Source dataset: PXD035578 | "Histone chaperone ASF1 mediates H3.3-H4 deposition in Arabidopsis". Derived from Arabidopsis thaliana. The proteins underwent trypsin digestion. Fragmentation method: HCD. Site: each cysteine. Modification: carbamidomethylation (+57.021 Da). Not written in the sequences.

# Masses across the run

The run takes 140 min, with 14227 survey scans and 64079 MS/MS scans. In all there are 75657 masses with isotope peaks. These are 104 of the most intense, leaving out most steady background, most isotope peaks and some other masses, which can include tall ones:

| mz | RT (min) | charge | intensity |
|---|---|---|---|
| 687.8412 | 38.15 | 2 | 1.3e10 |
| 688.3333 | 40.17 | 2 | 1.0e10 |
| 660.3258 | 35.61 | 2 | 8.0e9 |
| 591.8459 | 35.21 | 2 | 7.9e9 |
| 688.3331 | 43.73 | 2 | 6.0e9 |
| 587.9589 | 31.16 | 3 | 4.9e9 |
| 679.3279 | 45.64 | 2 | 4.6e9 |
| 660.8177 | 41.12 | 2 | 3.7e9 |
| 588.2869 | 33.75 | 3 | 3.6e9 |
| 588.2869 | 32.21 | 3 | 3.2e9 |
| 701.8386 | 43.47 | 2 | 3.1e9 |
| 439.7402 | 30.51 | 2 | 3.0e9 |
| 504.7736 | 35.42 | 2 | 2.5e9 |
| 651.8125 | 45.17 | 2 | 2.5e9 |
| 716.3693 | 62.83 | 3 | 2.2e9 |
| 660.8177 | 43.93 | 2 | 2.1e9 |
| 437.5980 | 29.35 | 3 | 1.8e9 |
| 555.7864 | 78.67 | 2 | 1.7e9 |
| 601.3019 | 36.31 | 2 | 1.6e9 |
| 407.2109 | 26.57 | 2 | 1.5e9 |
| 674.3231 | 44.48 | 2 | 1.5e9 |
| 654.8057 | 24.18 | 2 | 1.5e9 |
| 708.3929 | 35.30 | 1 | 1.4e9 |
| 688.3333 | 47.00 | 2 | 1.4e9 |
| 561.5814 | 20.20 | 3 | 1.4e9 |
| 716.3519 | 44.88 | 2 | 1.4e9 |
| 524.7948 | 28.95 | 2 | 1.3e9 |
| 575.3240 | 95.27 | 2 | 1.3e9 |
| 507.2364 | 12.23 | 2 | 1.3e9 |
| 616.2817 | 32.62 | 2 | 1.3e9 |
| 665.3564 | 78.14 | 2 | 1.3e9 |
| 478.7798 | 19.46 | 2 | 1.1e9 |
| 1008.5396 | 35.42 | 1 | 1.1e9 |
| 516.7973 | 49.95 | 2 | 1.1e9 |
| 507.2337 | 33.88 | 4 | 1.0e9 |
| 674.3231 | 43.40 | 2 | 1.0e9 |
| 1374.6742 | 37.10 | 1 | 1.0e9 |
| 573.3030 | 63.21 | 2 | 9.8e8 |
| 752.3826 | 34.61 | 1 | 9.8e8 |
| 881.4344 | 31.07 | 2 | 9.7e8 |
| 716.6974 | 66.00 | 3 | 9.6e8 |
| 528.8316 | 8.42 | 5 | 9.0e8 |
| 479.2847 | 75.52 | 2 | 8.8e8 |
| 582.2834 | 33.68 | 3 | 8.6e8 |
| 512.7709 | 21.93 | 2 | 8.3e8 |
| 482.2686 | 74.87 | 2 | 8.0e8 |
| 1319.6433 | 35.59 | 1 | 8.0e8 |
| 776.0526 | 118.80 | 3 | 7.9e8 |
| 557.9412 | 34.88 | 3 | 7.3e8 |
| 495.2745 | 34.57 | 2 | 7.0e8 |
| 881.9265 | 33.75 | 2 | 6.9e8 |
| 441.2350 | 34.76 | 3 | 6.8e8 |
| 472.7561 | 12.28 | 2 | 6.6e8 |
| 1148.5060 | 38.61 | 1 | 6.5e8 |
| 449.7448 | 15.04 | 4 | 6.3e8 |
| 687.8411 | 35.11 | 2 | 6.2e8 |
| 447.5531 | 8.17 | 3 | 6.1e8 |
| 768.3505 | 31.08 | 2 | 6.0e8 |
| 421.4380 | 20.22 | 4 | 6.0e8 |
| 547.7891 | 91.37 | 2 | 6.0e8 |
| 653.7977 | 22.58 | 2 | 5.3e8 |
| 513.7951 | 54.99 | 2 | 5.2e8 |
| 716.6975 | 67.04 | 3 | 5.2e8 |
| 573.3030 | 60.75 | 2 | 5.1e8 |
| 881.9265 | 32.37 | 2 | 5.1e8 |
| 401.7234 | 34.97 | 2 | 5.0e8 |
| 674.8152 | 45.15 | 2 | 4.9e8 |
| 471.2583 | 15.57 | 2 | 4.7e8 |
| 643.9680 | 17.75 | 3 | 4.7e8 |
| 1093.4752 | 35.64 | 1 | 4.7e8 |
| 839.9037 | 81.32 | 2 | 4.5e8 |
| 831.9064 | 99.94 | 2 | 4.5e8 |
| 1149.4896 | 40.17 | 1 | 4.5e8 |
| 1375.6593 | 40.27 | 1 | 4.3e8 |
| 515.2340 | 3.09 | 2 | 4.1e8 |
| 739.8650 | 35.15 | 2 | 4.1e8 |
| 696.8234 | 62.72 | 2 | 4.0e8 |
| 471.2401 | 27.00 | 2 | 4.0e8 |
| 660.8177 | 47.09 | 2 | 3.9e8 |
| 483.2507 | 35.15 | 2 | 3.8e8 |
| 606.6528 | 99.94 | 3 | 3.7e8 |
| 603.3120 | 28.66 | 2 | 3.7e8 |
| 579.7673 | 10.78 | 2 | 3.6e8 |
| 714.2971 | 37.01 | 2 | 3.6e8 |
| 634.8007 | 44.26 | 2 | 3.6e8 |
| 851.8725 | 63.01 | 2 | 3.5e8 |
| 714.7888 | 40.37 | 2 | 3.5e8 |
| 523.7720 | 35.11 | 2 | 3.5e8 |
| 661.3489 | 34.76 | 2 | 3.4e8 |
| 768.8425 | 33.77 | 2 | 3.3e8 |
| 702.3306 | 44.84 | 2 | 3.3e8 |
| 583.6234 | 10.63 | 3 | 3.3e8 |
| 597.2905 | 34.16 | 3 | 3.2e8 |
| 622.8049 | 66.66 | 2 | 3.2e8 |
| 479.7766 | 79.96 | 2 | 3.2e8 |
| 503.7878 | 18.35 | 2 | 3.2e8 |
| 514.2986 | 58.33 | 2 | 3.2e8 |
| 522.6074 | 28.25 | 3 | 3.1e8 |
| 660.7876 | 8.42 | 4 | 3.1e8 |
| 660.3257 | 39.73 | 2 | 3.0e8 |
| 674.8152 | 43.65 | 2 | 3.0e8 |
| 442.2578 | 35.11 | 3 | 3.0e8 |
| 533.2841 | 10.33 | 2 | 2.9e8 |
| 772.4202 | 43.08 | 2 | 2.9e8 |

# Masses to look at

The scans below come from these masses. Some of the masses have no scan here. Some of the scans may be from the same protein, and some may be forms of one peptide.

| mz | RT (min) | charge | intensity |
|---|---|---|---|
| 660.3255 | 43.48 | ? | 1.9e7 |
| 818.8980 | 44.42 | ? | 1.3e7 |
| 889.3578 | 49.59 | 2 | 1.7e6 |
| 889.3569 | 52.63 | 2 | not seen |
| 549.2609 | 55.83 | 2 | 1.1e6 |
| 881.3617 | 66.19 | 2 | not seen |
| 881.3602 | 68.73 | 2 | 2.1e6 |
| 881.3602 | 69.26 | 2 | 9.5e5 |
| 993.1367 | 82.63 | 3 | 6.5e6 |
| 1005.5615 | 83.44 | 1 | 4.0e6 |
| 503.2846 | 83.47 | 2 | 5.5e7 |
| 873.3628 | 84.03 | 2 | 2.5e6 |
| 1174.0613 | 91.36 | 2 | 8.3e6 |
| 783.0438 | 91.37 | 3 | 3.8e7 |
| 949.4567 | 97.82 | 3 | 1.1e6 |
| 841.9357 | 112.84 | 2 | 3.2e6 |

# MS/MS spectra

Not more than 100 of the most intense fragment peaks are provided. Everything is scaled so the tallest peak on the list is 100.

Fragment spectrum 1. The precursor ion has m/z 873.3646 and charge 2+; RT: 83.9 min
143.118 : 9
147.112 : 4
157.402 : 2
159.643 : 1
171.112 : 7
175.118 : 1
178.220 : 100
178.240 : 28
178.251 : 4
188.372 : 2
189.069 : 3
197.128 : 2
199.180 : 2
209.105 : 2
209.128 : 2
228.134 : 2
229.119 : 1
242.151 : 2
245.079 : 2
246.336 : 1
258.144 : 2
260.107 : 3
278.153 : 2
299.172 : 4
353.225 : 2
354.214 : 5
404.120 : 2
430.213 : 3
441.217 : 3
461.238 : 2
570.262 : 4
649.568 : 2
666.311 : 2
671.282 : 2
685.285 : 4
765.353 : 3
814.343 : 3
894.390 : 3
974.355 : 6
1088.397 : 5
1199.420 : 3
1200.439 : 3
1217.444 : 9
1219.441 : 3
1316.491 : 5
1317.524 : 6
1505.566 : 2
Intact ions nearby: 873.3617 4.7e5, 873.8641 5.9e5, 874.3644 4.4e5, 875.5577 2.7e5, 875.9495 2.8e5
Putative peptide: GLAGMVENCEDEYMK
Match confidence: 0.99
Close rivals: none
Source protein: Protease Do-like 9 (DEGP9, Q9FL12)
Peaks accounted for: 147.112 y1, 278.153 y2, 441.217 y3, 570.262 y4, 685.285 y5, 814.343 y6, 974.355 y7, 1088.397 y8, 1217.444 y9, 1316.491 y10, 171.112 b2, 242.151 b3, 299.172 b4, 430.213 b5, 1199.420 y9-18, 1200.439 y9-17, 143.118 a2, 260.107 internal AGM, 404.120 internal ENC

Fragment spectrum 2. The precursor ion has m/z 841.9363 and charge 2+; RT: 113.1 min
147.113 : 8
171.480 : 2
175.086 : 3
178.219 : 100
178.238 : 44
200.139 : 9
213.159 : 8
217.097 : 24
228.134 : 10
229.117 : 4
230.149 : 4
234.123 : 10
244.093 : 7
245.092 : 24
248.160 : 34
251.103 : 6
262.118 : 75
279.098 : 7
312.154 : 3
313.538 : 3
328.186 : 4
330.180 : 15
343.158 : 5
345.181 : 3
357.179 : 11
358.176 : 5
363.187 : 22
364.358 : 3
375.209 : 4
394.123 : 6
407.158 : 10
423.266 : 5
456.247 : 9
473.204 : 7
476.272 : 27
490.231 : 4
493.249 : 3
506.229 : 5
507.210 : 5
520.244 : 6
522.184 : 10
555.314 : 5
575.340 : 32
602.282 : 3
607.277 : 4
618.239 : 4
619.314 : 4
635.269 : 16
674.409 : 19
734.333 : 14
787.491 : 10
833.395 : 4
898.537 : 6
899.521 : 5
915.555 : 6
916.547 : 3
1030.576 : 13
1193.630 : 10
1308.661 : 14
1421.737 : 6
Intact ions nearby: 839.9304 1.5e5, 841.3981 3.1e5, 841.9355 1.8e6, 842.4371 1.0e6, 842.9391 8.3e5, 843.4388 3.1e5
Putative peptide: FNLDYDQIVVLDTK
Match confidence: 0.99
Close rivals: none
Source protein: Protease Do-like 9 (DEGP9, Q9FL12)
Peaks accounted for: 147.113 y1, 248.160 y2, 363.187 y3, 476.272 y4, 575.340 y5, 674.409 y6, 787.491 y7, 915.555 y8, 1030.576 y9, 1193.630 y10, 1308.661 y11, 1421.737 y12, 262.118 b2, 375.209 b3, 490.231 b4, 230.149 y2-18, 345.181 y3-18, 898.537 y8-17, 245.092 b2-17, 358.176 b3-17, 473.204 b4-17, 234.123 a2, 200.139 internal NL-28, 213.159 internal IV, 228.134 internal NL, 229.117 internal LD, 244.093 internal DQ, 251.103 internal DY-28, 279.098 internal DY, 328.186 internal VLD, 343.158 internal NLD, 357.179 internal DQI, 394.123 internal DYD, 407.158 internal YDQ, 456.247 internal DQIV, 507.210 internal LDYD, 522.184 internal DYDQ

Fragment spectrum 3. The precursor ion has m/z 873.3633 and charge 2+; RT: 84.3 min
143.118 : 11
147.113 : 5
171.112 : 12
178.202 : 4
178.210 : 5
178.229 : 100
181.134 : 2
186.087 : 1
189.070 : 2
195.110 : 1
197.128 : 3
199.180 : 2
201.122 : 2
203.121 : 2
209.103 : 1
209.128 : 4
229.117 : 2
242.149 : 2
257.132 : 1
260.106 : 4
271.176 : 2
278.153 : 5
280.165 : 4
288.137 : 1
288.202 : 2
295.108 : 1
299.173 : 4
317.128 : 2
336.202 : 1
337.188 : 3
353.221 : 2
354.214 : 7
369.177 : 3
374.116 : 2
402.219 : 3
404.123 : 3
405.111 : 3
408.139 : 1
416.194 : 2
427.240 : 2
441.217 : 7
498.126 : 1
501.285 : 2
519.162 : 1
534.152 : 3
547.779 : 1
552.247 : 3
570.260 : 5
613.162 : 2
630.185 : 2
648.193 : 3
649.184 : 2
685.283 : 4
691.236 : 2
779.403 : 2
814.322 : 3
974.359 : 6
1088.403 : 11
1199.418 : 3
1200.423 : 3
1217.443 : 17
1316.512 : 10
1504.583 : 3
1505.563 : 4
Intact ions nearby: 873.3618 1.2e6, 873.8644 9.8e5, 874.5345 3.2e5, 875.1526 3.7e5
Same precursor as scan 1 and at about the same time. The peaks in common include that scan's y2, y3, y4, y5, y7, y8, y9 and y10.
Putative peptide: GLAGMVENCEDEYMK
Match confidence: 0.99
Close rivals: none
Source protein: Protease Do-like 9 (DEGP9, Q9FL12)
Peaks accounted for: 147.113 y1, 278.153 y2, 441.217 y3, 570.260 y4, 685.283 y5, 814.322 y6, 974.359 y7, 1088.403 y8, 1217.443 y9, 1316.512 y10, 1504.583 y12, 171.112 b2, 242.149 b3, 299.173 b4, 552.247 y4-18, 1199.418 y9-18, 1200.423 y9-17, 143.118 a2, 271.176 a4, 260.106 internal AGM, 288.137 internal GMV, 374.116 internal EDE, 404.123 internal ENC, 408.139 internal DEY, 534.152 internal CEDE

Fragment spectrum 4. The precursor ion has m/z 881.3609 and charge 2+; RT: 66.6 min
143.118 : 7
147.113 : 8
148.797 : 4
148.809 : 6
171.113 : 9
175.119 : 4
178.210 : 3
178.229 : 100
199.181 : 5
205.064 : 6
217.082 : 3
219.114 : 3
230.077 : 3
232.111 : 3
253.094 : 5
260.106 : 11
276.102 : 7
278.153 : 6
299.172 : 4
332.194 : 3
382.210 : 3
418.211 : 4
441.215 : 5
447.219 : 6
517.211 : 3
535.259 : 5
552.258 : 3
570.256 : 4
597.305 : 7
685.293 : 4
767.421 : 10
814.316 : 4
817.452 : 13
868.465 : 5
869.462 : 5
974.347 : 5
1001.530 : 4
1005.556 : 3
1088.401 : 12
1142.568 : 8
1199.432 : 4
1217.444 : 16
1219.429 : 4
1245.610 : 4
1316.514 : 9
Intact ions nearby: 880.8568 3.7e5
Relative to scan 1, the neutral mass is about 15.99 Da heavier. Recurring here: scan 1's y2, y3, y4, y5, y7, y8, y9 and y10.
Putative peptide: GLAGM(ox)VENCEDEYMK
Match confidence: 0.99
Close rivals: none
Source protein: Protease Do-like 9 (DEGP9, Q9FL12)
Peaks accounted for: 147.113 y1, 278.153 y2, 441.215 y3, 570.256 y4, 685.293 y5, 974.347 y7, 1088.401 y8, 1217.444 y9, 1316.514 y10, 171.113 b2, 299.172 b4, 1199.432 y9-18, 382.210 b5-64, 143.118 a2, 276.102 internal AGM(ox)

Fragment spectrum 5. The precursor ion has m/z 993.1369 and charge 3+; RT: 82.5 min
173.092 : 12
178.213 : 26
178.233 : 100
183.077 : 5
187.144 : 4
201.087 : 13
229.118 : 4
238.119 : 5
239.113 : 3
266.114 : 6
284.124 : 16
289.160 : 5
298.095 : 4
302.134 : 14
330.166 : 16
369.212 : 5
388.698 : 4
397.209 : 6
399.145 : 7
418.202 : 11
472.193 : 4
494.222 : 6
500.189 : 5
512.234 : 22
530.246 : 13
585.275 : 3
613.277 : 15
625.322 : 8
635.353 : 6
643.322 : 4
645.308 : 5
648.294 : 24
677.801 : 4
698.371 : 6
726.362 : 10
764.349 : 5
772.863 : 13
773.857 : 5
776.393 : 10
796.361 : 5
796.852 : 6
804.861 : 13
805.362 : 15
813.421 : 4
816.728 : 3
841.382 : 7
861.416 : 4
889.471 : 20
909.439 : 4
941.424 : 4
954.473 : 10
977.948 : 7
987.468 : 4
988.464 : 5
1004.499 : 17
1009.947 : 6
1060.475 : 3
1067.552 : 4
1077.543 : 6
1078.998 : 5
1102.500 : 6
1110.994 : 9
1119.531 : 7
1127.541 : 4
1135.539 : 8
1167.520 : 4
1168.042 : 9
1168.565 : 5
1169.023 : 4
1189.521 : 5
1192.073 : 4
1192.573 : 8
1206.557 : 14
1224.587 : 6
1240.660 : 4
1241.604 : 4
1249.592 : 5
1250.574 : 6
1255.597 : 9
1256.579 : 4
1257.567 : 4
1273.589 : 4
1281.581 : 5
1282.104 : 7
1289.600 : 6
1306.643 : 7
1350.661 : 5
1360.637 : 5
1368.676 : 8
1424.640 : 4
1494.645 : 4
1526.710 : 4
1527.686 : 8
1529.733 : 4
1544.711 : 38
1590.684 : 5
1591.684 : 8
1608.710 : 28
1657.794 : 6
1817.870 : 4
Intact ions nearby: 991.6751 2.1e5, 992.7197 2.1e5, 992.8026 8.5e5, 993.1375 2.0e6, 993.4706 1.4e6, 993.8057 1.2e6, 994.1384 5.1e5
Putative peptide: EATLDILTTHCIPSAM(ox)SDDLKTEERN via the M+1 peak
Match confidence: 0.99
Close rivals: none
Source protein: Protease Do-like 9 (DEGP9, Q9FL12)
Peaks accounted for: 289.160 y2, 418.202 y3, 648.294 y5, 776.393 y6, 388.698 y6^2+, 889.471 y7, 1004.499 y8, 1119.531 y9, 1206.557 y10, 1424.640 y12, 1608.710 y14, 804.861 y14^2+, 861.416 y15^2+, 941.424 y16^2+, 1009.947 y17^2+, 1060.475 y18^2+, 1110.994 y19^2+, 1167.520 y20^2+, 1281.581 y22^2+, 201.087 b2, 302.134 b3, 530.246 b5, 643.322 b6, 1255.597 b11, 1368.676 b12, 987.468 y8-17, 1102.500 y9-17, 1189.521 y10-17, 1289.600 y11-64, 1360.637 y12-64, 1494.645 y13-17, 1544.711 y14-64, 1590.684 y14-18, 1591.684 y14-17, 772.863 y14-64^2+, 796.361 y14-17^2+, 1657.794 y15-64, 1078.998 y19-64^2+, 1135.539 y20-64^2+, 1249.592 y22-64^2+, 183.077 b2-18, 284.124 b3-18, 397.209 b4-18, 512.234 b5-18, 625.322 b6-18, 1077.543 b10-18, 1350.661 b12-18, 977.948 b18-18^2+, 173.092 a2, 229.118 internal LD, 239.113 internal TH, 298.095 internal HC, 330.166 internal TLD, 369.212 internal IPSA, 399.145 internal THC, 500.189 internal TTHC, 805.362 y14^2+ isotope, 988.464 y8-17 isotope

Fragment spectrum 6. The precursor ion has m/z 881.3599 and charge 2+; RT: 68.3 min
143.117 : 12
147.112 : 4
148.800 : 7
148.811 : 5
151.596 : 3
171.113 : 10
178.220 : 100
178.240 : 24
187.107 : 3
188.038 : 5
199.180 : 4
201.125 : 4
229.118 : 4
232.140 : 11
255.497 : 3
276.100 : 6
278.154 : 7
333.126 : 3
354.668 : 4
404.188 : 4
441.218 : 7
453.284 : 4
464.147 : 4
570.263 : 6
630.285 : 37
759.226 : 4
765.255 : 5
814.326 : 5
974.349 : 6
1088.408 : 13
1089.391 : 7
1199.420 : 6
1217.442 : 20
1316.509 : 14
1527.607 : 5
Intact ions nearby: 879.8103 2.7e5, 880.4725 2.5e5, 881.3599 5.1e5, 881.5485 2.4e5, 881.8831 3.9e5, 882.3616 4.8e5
The same precursor as scan 4, but 2 min later. Recurring here: that scan's y1, y2, y3, y4, y7, y8, y9 and y10.
Putative peptide: GLAGM(ox)VENCEDEYMK
Match confidence: 0.99
Close rivals: none
Source protein: Protease Do-like 9 (DEGP9, Q9FL12)
Peaks accounted for: 147.112 y1, 278.154 y2, 441.218 y3, 570.263 y4, 814.326 y6, 974.349 y7, 1088.408 y8, 1217.442 y9, 1316.509 y10, 171.113 b2, 1199.420 y9-18, 1527.607 y13-64, 143.117 a2, 276.100 internal AGM(ox)

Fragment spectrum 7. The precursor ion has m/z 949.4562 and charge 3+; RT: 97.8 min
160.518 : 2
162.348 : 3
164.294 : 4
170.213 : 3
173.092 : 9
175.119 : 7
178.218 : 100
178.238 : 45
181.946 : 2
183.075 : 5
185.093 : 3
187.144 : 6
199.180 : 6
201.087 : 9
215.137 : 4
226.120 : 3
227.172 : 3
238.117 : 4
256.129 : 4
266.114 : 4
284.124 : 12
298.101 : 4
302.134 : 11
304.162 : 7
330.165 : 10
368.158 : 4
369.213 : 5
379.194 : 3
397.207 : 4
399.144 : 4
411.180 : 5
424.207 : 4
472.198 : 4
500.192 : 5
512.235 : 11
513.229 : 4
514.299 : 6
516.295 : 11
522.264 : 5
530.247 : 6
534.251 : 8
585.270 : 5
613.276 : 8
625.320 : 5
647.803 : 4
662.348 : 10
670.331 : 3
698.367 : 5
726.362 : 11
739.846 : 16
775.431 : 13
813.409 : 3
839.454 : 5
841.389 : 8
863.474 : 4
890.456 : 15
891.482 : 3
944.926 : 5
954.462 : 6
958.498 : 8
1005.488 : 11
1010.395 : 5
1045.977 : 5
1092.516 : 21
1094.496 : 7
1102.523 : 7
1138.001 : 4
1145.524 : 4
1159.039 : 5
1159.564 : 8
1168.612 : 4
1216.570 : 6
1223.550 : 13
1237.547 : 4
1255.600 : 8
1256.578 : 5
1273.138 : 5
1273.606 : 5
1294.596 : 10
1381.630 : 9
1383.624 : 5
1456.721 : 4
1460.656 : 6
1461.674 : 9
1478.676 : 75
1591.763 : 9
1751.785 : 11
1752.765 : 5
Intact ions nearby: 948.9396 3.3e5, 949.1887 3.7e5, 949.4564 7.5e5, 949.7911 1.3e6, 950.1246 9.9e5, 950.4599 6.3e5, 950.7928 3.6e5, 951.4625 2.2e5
Putative peptide: EATLDILTTHCIPSAMSDDLKTEER
Match confidence: 0.99
Close rivals: none
Source protein: Protease Do-like 9 (DEGP9, Q9FL12)
Peaks accounted for: 175.119 y1, 304.162 y2, 534.251 y4, 662.348 y5, 775.431 y6, 890.456 y7, 1005.488 y8, 1092.516 y9, 1223.550 y10, 1294.596 y11, 647.803 y11^2+, 1381.630 y12, 1478.676 y13, 739.846 y13^2+, 1591.763 y14, 1751.785 y15, 944.926 y16^2+, 1045.977 y18^2+, 1102.523 y19^2+, 1216.570 y21^2+, 1273.138 y22^2+, 201.087 b2, 302.134 b3, 530.247 b5, 958.498 b9, 1255.600 b11, 1460.656 y13-18, 1461.674 y13-17, 183.075 b2-18, 284.124 b3-18, 397.207 b4-18, 512.235 b5-18, 625.320 b6-18, 839.454 b8-18, 173.092 a2, 185.093 internal PS, 187.144 internal TL-28, 215.137 internal TL, 238.117 internal PSA-18, 256.129 internal PSA, 330.165 internal TLD, 369.213 internal IPSA, 399.144 internal THC, 411.180 internal HCI, 500.192 internal TTHC

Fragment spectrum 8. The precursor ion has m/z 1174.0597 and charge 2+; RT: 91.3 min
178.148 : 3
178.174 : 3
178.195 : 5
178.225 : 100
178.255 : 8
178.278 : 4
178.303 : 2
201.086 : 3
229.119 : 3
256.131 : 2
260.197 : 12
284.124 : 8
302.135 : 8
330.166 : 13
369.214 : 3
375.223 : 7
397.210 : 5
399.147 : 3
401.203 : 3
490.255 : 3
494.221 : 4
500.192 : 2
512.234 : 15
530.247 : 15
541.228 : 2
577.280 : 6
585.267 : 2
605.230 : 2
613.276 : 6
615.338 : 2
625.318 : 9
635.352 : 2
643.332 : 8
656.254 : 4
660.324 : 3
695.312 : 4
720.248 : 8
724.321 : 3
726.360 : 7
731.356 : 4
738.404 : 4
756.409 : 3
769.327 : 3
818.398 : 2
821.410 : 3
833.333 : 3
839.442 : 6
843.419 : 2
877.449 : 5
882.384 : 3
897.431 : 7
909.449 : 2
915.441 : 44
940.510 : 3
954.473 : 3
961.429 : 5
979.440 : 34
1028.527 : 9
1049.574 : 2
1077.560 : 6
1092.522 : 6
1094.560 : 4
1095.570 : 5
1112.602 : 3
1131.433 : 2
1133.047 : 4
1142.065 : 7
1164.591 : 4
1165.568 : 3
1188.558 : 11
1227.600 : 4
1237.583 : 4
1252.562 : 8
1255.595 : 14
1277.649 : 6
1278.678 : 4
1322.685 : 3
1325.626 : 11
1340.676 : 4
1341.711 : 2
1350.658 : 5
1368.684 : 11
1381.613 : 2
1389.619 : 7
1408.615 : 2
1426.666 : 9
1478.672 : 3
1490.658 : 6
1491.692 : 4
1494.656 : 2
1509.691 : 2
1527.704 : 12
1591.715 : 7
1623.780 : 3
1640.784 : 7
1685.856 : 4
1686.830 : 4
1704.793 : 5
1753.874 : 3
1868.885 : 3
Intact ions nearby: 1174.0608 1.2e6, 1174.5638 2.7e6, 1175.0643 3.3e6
Against scan 7, the neutral mass is about 499.24 Da lighter. Recurring here: that scan's b2, b3, b5 and b11. Moved by the same mass: scan 7's y10 to 724.321 (y6 here), y12 to 882.384 (y8 here), y13 to 979.440 (y9 here), y14 to 1092.522 (y10 here), y15 to 1252.562 (y11 here).
Putative peptide: EATLDILTTHCIPSAM(ox)SDDLK
Match confidence: 0.99
Close rivals: none
Source protein: Protease Do-like 9 (DEGP9, Q9FL12)
Peaks accounted for: 260.197 y2, 375.223 y3, 490.255 y4, 577.280 y5, 724.321 y6, 882.384 y8, 979.440 y9, 1092.522 y10, 1252.562 y11, 1389.619 y12, 695.312 y12^2+, 1490.658 y13, 1591.715 y14, 1704.793 y15, 909.449 y16^2+, 201.086 b2, 302.135 b3, 530.247 b5, 643.332 b6, 756.409 b7, 1095.570 b10, 1255.595 b11, 1368.684 b12, 1623.780 b15, 660.324 y6-64, 731.356 y7-64, 915.441 y9-64, 961.429 y9-18, 1028.527 y10-64, 1188.558 y11-64, 1426.666 y13-64, 1527.704 y14-64, 1640.784 y15-64, 1753.874 y16-64, 877.449 y16-64^2+, 284.124 b3-18, 397.210 b4-18, 512.234 b5-18, 625.318 b6-18, 738.404 b7-18, 839.442 b8-18, 940.510 b9-18, 1077.560 b10-18, 1237.583 b11-18, 1350.658 b12-18, 615.338 a6, 1227.600 a11, 1142.065 parent-64^2+, 1165.568 parent-17^2+, 256.131 internal PSA, 330.166 internal TLD, 369.214 internal IPSA, 399.147 internal THC, 401.203 internal ATLD, 500.192 internal TTHC

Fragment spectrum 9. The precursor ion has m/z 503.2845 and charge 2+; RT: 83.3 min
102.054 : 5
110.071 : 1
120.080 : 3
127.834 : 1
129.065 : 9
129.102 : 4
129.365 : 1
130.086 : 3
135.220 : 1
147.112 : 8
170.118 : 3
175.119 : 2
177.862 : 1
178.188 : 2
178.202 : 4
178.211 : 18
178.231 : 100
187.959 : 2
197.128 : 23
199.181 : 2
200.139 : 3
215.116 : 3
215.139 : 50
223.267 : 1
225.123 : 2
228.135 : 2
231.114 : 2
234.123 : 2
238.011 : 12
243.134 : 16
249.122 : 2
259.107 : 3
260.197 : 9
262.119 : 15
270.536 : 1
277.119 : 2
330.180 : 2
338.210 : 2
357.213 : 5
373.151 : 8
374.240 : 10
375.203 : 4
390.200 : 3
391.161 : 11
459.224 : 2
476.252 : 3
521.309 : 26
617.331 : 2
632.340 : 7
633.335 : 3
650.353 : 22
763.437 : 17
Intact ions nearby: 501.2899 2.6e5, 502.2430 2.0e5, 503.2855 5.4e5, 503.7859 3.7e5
Putative peptide: EILEFNIK
Match confidence: 0.99
Close rivals: none
Source protein: Protease Do-like 9 (DEGP9, Q9FL12)
Peaks accounted for: 147.112 y1, 260.197 y2, 374.240 y3, 521.309 y4, 650.353 y5, 763.437 y6, 243.134 b2, 129.102 y1-18, 130.086 y1-17, 357.213 y3-17, 225.123 b2-18, 338.210 b3-18, 102.054 a1, 215.139 a2, 200.139 internal NI-28, 228.135 internal NI, 234.123 internal FN-28, 249.122 internal EF-28, 259.107 internal EF-18, 262.119 internal FN, 277.119 internal EF, 373.151 internal EFN-18, 375.203 internal FNI, 390.200 internal LEF, 391.161 internal EFN, 120.080 Imm-F

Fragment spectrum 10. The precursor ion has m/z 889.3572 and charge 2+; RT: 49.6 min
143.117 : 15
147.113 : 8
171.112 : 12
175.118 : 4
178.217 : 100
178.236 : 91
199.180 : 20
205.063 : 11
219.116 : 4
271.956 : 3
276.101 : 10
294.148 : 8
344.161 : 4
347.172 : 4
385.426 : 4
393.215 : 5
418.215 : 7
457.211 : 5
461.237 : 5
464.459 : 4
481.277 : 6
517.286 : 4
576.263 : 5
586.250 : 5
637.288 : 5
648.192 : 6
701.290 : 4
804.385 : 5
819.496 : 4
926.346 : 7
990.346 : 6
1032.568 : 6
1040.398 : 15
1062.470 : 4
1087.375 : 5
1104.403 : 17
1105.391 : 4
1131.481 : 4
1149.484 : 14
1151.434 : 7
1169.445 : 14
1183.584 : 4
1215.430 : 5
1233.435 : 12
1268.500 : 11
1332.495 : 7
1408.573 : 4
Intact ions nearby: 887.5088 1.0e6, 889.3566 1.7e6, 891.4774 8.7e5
Against scan 4, this peptide measures about 15.99 Da heavier. Shared peaks include that scan's b2 and y1. Shifted by that mass: scan 4's y2 to 294.148, y3 to 457.211, y4 to 586.250, y5 to 701.290, y7 to 990.346.
Putative peptide: GLAGM(ox)VENCEDEYM(ox)K
Match confidence: 0.99
Close rivals: none
Source protein: Protease Do-like 9 (DEGP9, Q9FL12)
Peaks accounted for: 147.113 y1, 294.148 y2, 457.211 y3, 586.250 y4, 701.290 y5, 990.346 y7, 1104.403 y8, 1233.435 y9, 1332.495 y10, 171.112 b2, 393.215 y3-64, 1040.398 y8-64, 1087.375 y8-17, 1169.445 y9-64, 1215.430 y9-18, 1268.500 y10-64, 481.277 b6-64, 143.117 a2, 276.101 internal AGM(ox)

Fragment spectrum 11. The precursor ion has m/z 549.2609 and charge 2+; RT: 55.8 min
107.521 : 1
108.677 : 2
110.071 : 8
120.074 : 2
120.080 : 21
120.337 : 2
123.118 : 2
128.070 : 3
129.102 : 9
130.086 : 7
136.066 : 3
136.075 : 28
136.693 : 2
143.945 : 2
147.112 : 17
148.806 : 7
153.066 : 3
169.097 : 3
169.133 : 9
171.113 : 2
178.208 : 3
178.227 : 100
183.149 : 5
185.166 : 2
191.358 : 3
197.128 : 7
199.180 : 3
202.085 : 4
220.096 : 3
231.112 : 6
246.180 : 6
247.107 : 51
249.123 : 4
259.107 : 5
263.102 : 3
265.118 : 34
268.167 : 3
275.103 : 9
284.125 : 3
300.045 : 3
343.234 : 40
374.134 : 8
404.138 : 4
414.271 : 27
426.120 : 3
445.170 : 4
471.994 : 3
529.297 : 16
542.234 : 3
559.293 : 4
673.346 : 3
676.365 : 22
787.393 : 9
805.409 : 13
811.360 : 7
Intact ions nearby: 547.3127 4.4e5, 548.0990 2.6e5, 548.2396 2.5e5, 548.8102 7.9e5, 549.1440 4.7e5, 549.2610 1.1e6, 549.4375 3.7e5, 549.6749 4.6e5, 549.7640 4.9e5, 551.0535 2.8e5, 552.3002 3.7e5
Putative peptide: EYEFDAPVK
Match confidence: 0.99
Close rivals: none
Source protein: Protease Do-like 9 (DEGP9, Q9FL12)
Peaks accounted for: 147.112 y1, 246.180 y2, 343.234 y3, 414.271 y4, 529.297 y5, 676.365 y6, 805.409 y7, 129.102 y1-18, 130.086 y1-17, 787.393 y7-18, 275.103 b2-18, 265.118 a2, 169.097 internal AP, 169.133 internal PV-28, 197.128 internal PV, 263.102 internal FD, 268.167 internal APV, 284.125 internal DAP, 120.080 Imm-F, 136.075 Imm-Y

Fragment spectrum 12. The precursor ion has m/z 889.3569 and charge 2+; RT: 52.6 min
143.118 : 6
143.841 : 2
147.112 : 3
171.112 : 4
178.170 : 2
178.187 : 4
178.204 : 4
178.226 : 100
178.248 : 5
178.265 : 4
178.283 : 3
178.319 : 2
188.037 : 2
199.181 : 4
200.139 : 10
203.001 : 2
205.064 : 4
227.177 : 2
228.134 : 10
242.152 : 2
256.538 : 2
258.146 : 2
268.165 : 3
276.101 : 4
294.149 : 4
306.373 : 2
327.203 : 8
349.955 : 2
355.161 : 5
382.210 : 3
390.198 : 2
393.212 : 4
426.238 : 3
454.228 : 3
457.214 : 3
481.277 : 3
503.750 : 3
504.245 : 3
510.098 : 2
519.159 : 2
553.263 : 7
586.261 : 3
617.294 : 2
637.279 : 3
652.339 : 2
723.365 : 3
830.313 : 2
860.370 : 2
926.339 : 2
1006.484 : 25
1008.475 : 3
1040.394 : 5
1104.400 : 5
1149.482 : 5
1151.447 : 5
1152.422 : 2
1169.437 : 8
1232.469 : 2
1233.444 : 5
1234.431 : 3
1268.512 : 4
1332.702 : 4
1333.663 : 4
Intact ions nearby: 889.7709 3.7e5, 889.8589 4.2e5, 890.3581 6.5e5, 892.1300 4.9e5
Same precursor as scan 10, but 3 min later. Shared peaks include that scan's b2, y1, y2, y3, y4, y8 and y9.
Putative peptide: GLAGM(ox)VENCEDEYM(ox)K
Match confidence: 0.90
Close rivals: none
Source protein: Protease Do-like 9 (DEGP9, Q9FL12)
Peaks accounted for: 147.112 y1, 294.149 y2, 457.214 y3, 586.261 y4, 830.313 y6, 1104.400 y8, 1233.444 y9, 171.112 b2, 242.152 b3, 393.212 y3-64, 1169.437 y9-64, 1268.512 y10-64, 382.210 b5-64, 481.277 b6-64, 143.118 a2

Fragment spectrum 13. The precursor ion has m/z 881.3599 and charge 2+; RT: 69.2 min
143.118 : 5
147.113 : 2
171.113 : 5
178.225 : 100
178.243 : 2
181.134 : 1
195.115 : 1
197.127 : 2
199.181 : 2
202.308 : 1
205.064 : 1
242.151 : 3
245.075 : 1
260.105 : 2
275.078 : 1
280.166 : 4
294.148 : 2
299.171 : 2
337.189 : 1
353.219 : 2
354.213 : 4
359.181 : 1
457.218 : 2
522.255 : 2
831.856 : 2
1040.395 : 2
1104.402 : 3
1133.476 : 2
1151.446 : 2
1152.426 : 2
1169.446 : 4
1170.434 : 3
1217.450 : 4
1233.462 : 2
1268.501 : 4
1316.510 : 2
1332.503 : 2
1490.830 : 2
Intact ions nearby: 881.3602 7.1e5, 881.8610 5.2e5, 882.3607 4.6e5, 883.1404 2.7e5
The same precursor as scan 4, but 3 min later. A modification may sit on another residue here, which would move the fragments between the two sites. Shared peaks include scan 4's b2, b4 and y1.
Putative peptide: GLAGMVENCEDEYM(ox)K
Match confidence: 0.98
Close rivals: none
Source protein: Protease Do-like 9 (DEGP9, Q9FL12)
Peaks accounted for: 147.113 y1, 294.148 y2, 457.218 y3, 1104.402 y8, 1233.462 y9, 1332.503 y10, 171.113 b2, 242.151 b3, 299.171 b4, 522.255 y4-64, 1040.395 y8-64, 1169.446 y9-64, 143.118 a2

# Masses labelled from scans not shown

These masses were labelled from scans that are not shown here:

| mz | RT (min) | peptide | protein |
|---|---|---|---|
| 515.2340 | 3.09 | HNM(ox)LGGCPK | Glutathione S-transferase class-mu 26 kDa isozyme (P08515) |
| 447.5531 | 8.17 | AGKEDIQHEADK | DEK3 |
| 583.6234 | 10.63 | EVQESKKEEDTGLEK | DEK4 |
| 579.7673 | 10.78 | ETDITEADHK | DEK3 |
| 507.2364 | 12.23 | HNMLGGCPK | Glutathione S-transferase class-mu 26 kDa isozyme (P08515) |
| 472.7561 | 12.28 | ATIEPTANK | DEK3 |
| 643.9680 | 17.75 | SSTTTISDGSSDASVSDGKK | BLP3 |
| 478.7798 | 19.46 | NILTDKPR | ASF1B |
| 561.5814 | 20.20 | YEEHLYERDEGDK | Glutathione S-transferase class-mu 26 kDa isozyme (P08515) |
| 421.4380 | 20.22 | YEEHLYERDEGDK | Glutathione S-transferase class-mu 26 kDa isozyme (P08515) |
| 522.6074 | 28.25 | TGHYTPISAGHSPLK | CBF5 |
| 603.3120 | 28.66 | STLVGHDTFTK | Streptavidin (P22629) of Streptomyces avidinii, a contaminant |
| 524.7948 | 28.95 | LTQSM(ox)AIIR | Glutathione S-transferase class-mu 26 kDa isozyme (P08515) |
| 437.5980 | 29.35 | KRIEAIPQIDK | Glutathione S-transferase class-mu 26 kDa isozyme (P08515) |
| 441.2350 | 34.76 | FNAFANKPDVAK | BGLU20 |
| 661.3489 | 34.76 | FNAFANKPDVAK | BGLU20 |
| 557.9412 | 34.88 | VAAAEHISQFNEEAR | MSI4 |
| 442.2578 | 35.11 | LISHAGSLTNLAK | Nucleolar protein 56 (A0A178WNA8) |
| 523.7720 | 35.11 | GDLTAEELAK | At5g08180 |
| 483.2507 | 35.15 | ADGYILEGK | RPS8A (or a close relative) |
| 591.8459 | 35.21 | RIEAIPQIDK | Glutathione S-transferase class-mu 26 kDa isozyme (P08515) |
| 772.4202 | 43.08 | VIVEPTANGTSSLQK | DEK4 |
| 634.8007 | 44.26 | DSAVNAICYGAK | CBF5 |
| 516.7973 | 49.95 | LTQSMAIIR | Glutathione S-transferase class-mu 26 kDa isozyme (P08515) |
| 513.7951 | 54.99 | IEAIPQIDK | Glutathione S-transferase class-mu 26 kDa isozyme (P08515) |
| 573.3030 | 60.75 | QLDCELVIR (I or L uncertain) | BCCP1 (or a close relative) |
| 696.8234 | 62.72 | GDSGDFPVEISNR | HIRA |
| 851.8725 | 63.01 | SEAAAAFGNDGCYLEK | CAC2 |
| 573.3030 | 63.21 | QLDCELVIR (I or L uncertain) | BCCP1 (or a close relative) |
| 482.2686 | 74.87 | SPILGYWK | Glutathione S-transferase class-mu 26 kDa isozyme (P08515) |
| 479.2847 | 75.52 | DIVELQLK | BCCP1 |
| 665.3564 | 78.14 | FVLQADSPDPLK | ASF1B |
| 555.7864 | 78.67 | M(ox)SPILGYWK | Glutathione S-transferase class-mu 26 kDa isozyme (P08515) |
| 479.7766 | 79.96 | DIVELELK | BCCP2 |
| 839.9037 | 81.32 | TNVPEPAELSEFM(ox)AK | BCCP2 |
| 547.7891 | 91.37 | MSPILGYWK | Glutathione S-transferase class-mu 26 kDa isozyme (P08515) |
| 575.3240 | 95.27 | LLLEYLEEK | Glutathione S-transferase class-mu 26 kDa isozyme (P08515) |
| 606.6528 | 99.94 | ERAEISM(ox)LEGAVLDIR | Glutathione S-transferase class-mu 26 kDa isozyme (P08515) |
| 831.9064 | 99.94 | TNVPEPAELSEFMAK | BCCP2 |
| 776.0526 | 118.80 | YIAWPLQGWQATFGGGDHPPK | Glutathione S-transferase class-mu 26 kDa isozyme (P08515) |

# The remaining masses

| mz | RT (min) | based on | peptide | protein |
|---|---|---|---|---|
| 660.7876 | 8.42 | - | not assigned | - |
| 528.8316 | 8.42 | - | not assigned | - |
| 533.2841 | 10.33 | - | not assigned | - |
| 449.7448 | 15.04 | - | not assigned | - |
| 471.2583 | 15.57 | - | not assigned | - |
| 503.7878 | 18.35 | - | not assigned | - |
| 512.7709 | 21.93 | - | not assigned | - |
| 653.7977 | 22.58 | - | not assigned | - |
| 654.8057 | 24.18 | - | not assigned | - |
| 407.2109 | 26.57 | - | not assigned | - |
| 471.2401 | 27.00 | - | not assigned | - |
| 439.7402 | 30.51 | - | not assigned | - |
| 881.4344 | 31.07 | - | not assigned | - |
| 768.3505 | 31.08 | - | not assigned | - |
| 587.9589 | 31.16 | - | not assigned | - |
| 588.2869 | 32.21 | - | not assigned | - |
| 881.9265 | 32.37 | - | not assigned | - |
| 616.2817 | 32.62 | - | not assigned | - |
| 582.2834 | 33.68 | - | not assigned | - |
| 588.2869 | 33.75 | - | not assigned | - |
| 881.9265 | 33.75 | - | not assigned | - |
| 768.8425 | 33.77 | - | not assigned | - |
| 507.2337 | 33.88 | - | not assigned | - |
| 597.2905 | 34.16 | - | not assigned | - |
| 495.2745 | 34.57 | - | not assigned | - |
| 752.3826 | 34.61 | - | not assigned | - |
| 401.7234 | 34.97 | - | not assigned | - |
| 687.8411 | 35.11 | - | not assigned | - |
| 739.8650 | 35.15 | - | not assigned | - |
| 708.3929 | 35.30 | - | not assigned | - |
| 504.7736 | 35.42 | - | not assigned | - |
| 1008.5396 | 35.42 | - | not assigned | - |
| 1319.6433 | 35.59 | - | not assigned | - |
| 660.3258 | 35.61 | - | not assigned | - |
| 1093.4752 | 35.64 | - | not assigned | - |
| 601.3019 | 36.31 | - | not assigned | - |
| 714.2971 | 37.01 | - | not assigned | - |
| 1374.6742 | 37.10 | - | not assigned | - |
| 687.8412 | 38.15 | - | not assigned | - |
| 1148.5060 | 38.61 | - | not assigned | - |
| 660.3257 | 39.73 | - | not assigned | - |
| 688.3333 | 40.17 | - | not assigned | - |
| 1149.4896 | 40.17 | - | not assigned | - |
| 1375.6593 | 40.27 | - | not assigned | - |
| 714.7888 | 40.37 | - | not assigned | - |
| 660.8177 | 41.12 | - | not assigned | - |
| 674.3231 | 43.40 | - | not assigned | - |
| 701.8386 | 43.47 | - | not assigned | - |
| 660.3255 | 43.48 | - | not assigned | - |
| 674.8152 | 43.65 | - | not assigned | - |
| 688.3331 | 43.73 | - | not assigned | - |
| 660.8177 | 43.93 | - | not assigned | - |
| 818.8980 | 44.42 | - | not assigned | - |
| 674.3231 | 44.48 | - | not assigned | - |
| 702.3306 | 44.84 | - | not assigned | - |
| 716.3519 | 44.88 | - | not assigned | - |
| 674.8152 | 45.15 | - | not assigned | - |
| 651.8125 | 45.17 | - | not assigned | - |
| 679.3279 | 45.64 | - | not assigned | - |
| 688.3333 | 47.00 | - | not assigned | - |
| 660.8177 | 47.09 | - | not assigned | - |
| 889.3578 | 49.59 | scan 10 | GLAGM(ox)VENCEDEYM(ox)K | DEGP9 |
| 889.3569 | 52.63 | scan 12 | GLAGM(ox)VENCEDEYM(ox)K | DEGP9 |
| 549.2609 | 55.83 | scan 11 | EYEFDAPVK | DEGP9 |
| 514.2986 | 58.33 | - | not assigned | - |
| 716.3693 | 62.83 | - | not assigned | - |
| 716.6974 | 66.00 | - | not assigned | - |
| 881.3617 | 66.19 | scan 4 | GLAGM(ox)VENCEDEYMK | DEGP9 |
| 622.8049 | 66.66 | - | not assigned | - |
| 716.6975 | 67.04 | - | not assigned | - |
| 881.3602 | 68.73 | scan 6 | GLAGM(ox)VENCEDEYMK | DEGP9 |
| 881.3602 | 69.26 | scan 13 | GLAGMVENCEDEYM(ox)K | DEGP9 |
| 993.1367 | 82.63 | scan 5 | EATLDILTTHCIPSAM(ox)SDDLKTEERN via the M+1 peak | DEGP9 |
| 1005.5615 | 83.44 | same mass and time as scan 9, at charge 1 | EILEFNIK | DEGP9 |
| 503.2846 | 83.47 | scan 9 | EILEFNIK | DEGP9 |
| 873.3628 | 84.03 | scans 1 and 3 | GLAGMVENCEDEYMK | DEGP9 |
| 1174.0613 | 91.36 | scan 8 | EATLDILTTHCIPSAM(ox)SDDLK | DEGP9 |
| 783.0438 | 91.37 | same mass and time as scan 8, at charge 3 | EATLDILTTHCIPSAM(ox)SDDLK | DEGP9 |
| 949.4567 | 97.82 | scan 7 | EATLDILTTHCIPSAMSDDLKTEER | DEGP9 |
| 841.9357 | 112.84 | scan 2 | FNLDYDQIVVLDTK | DEGP9 |

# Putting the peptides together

- Scans 1, 2, 3, 4, 5, 6, 7, 8, 9, 10, 11, 12 and 13: 7 peptides of Protease Do-like 9 (DEGP9, Q9FL12). These scans cover residues 425-432, 474-482, 535-563 and 567-592 of its 592 residues.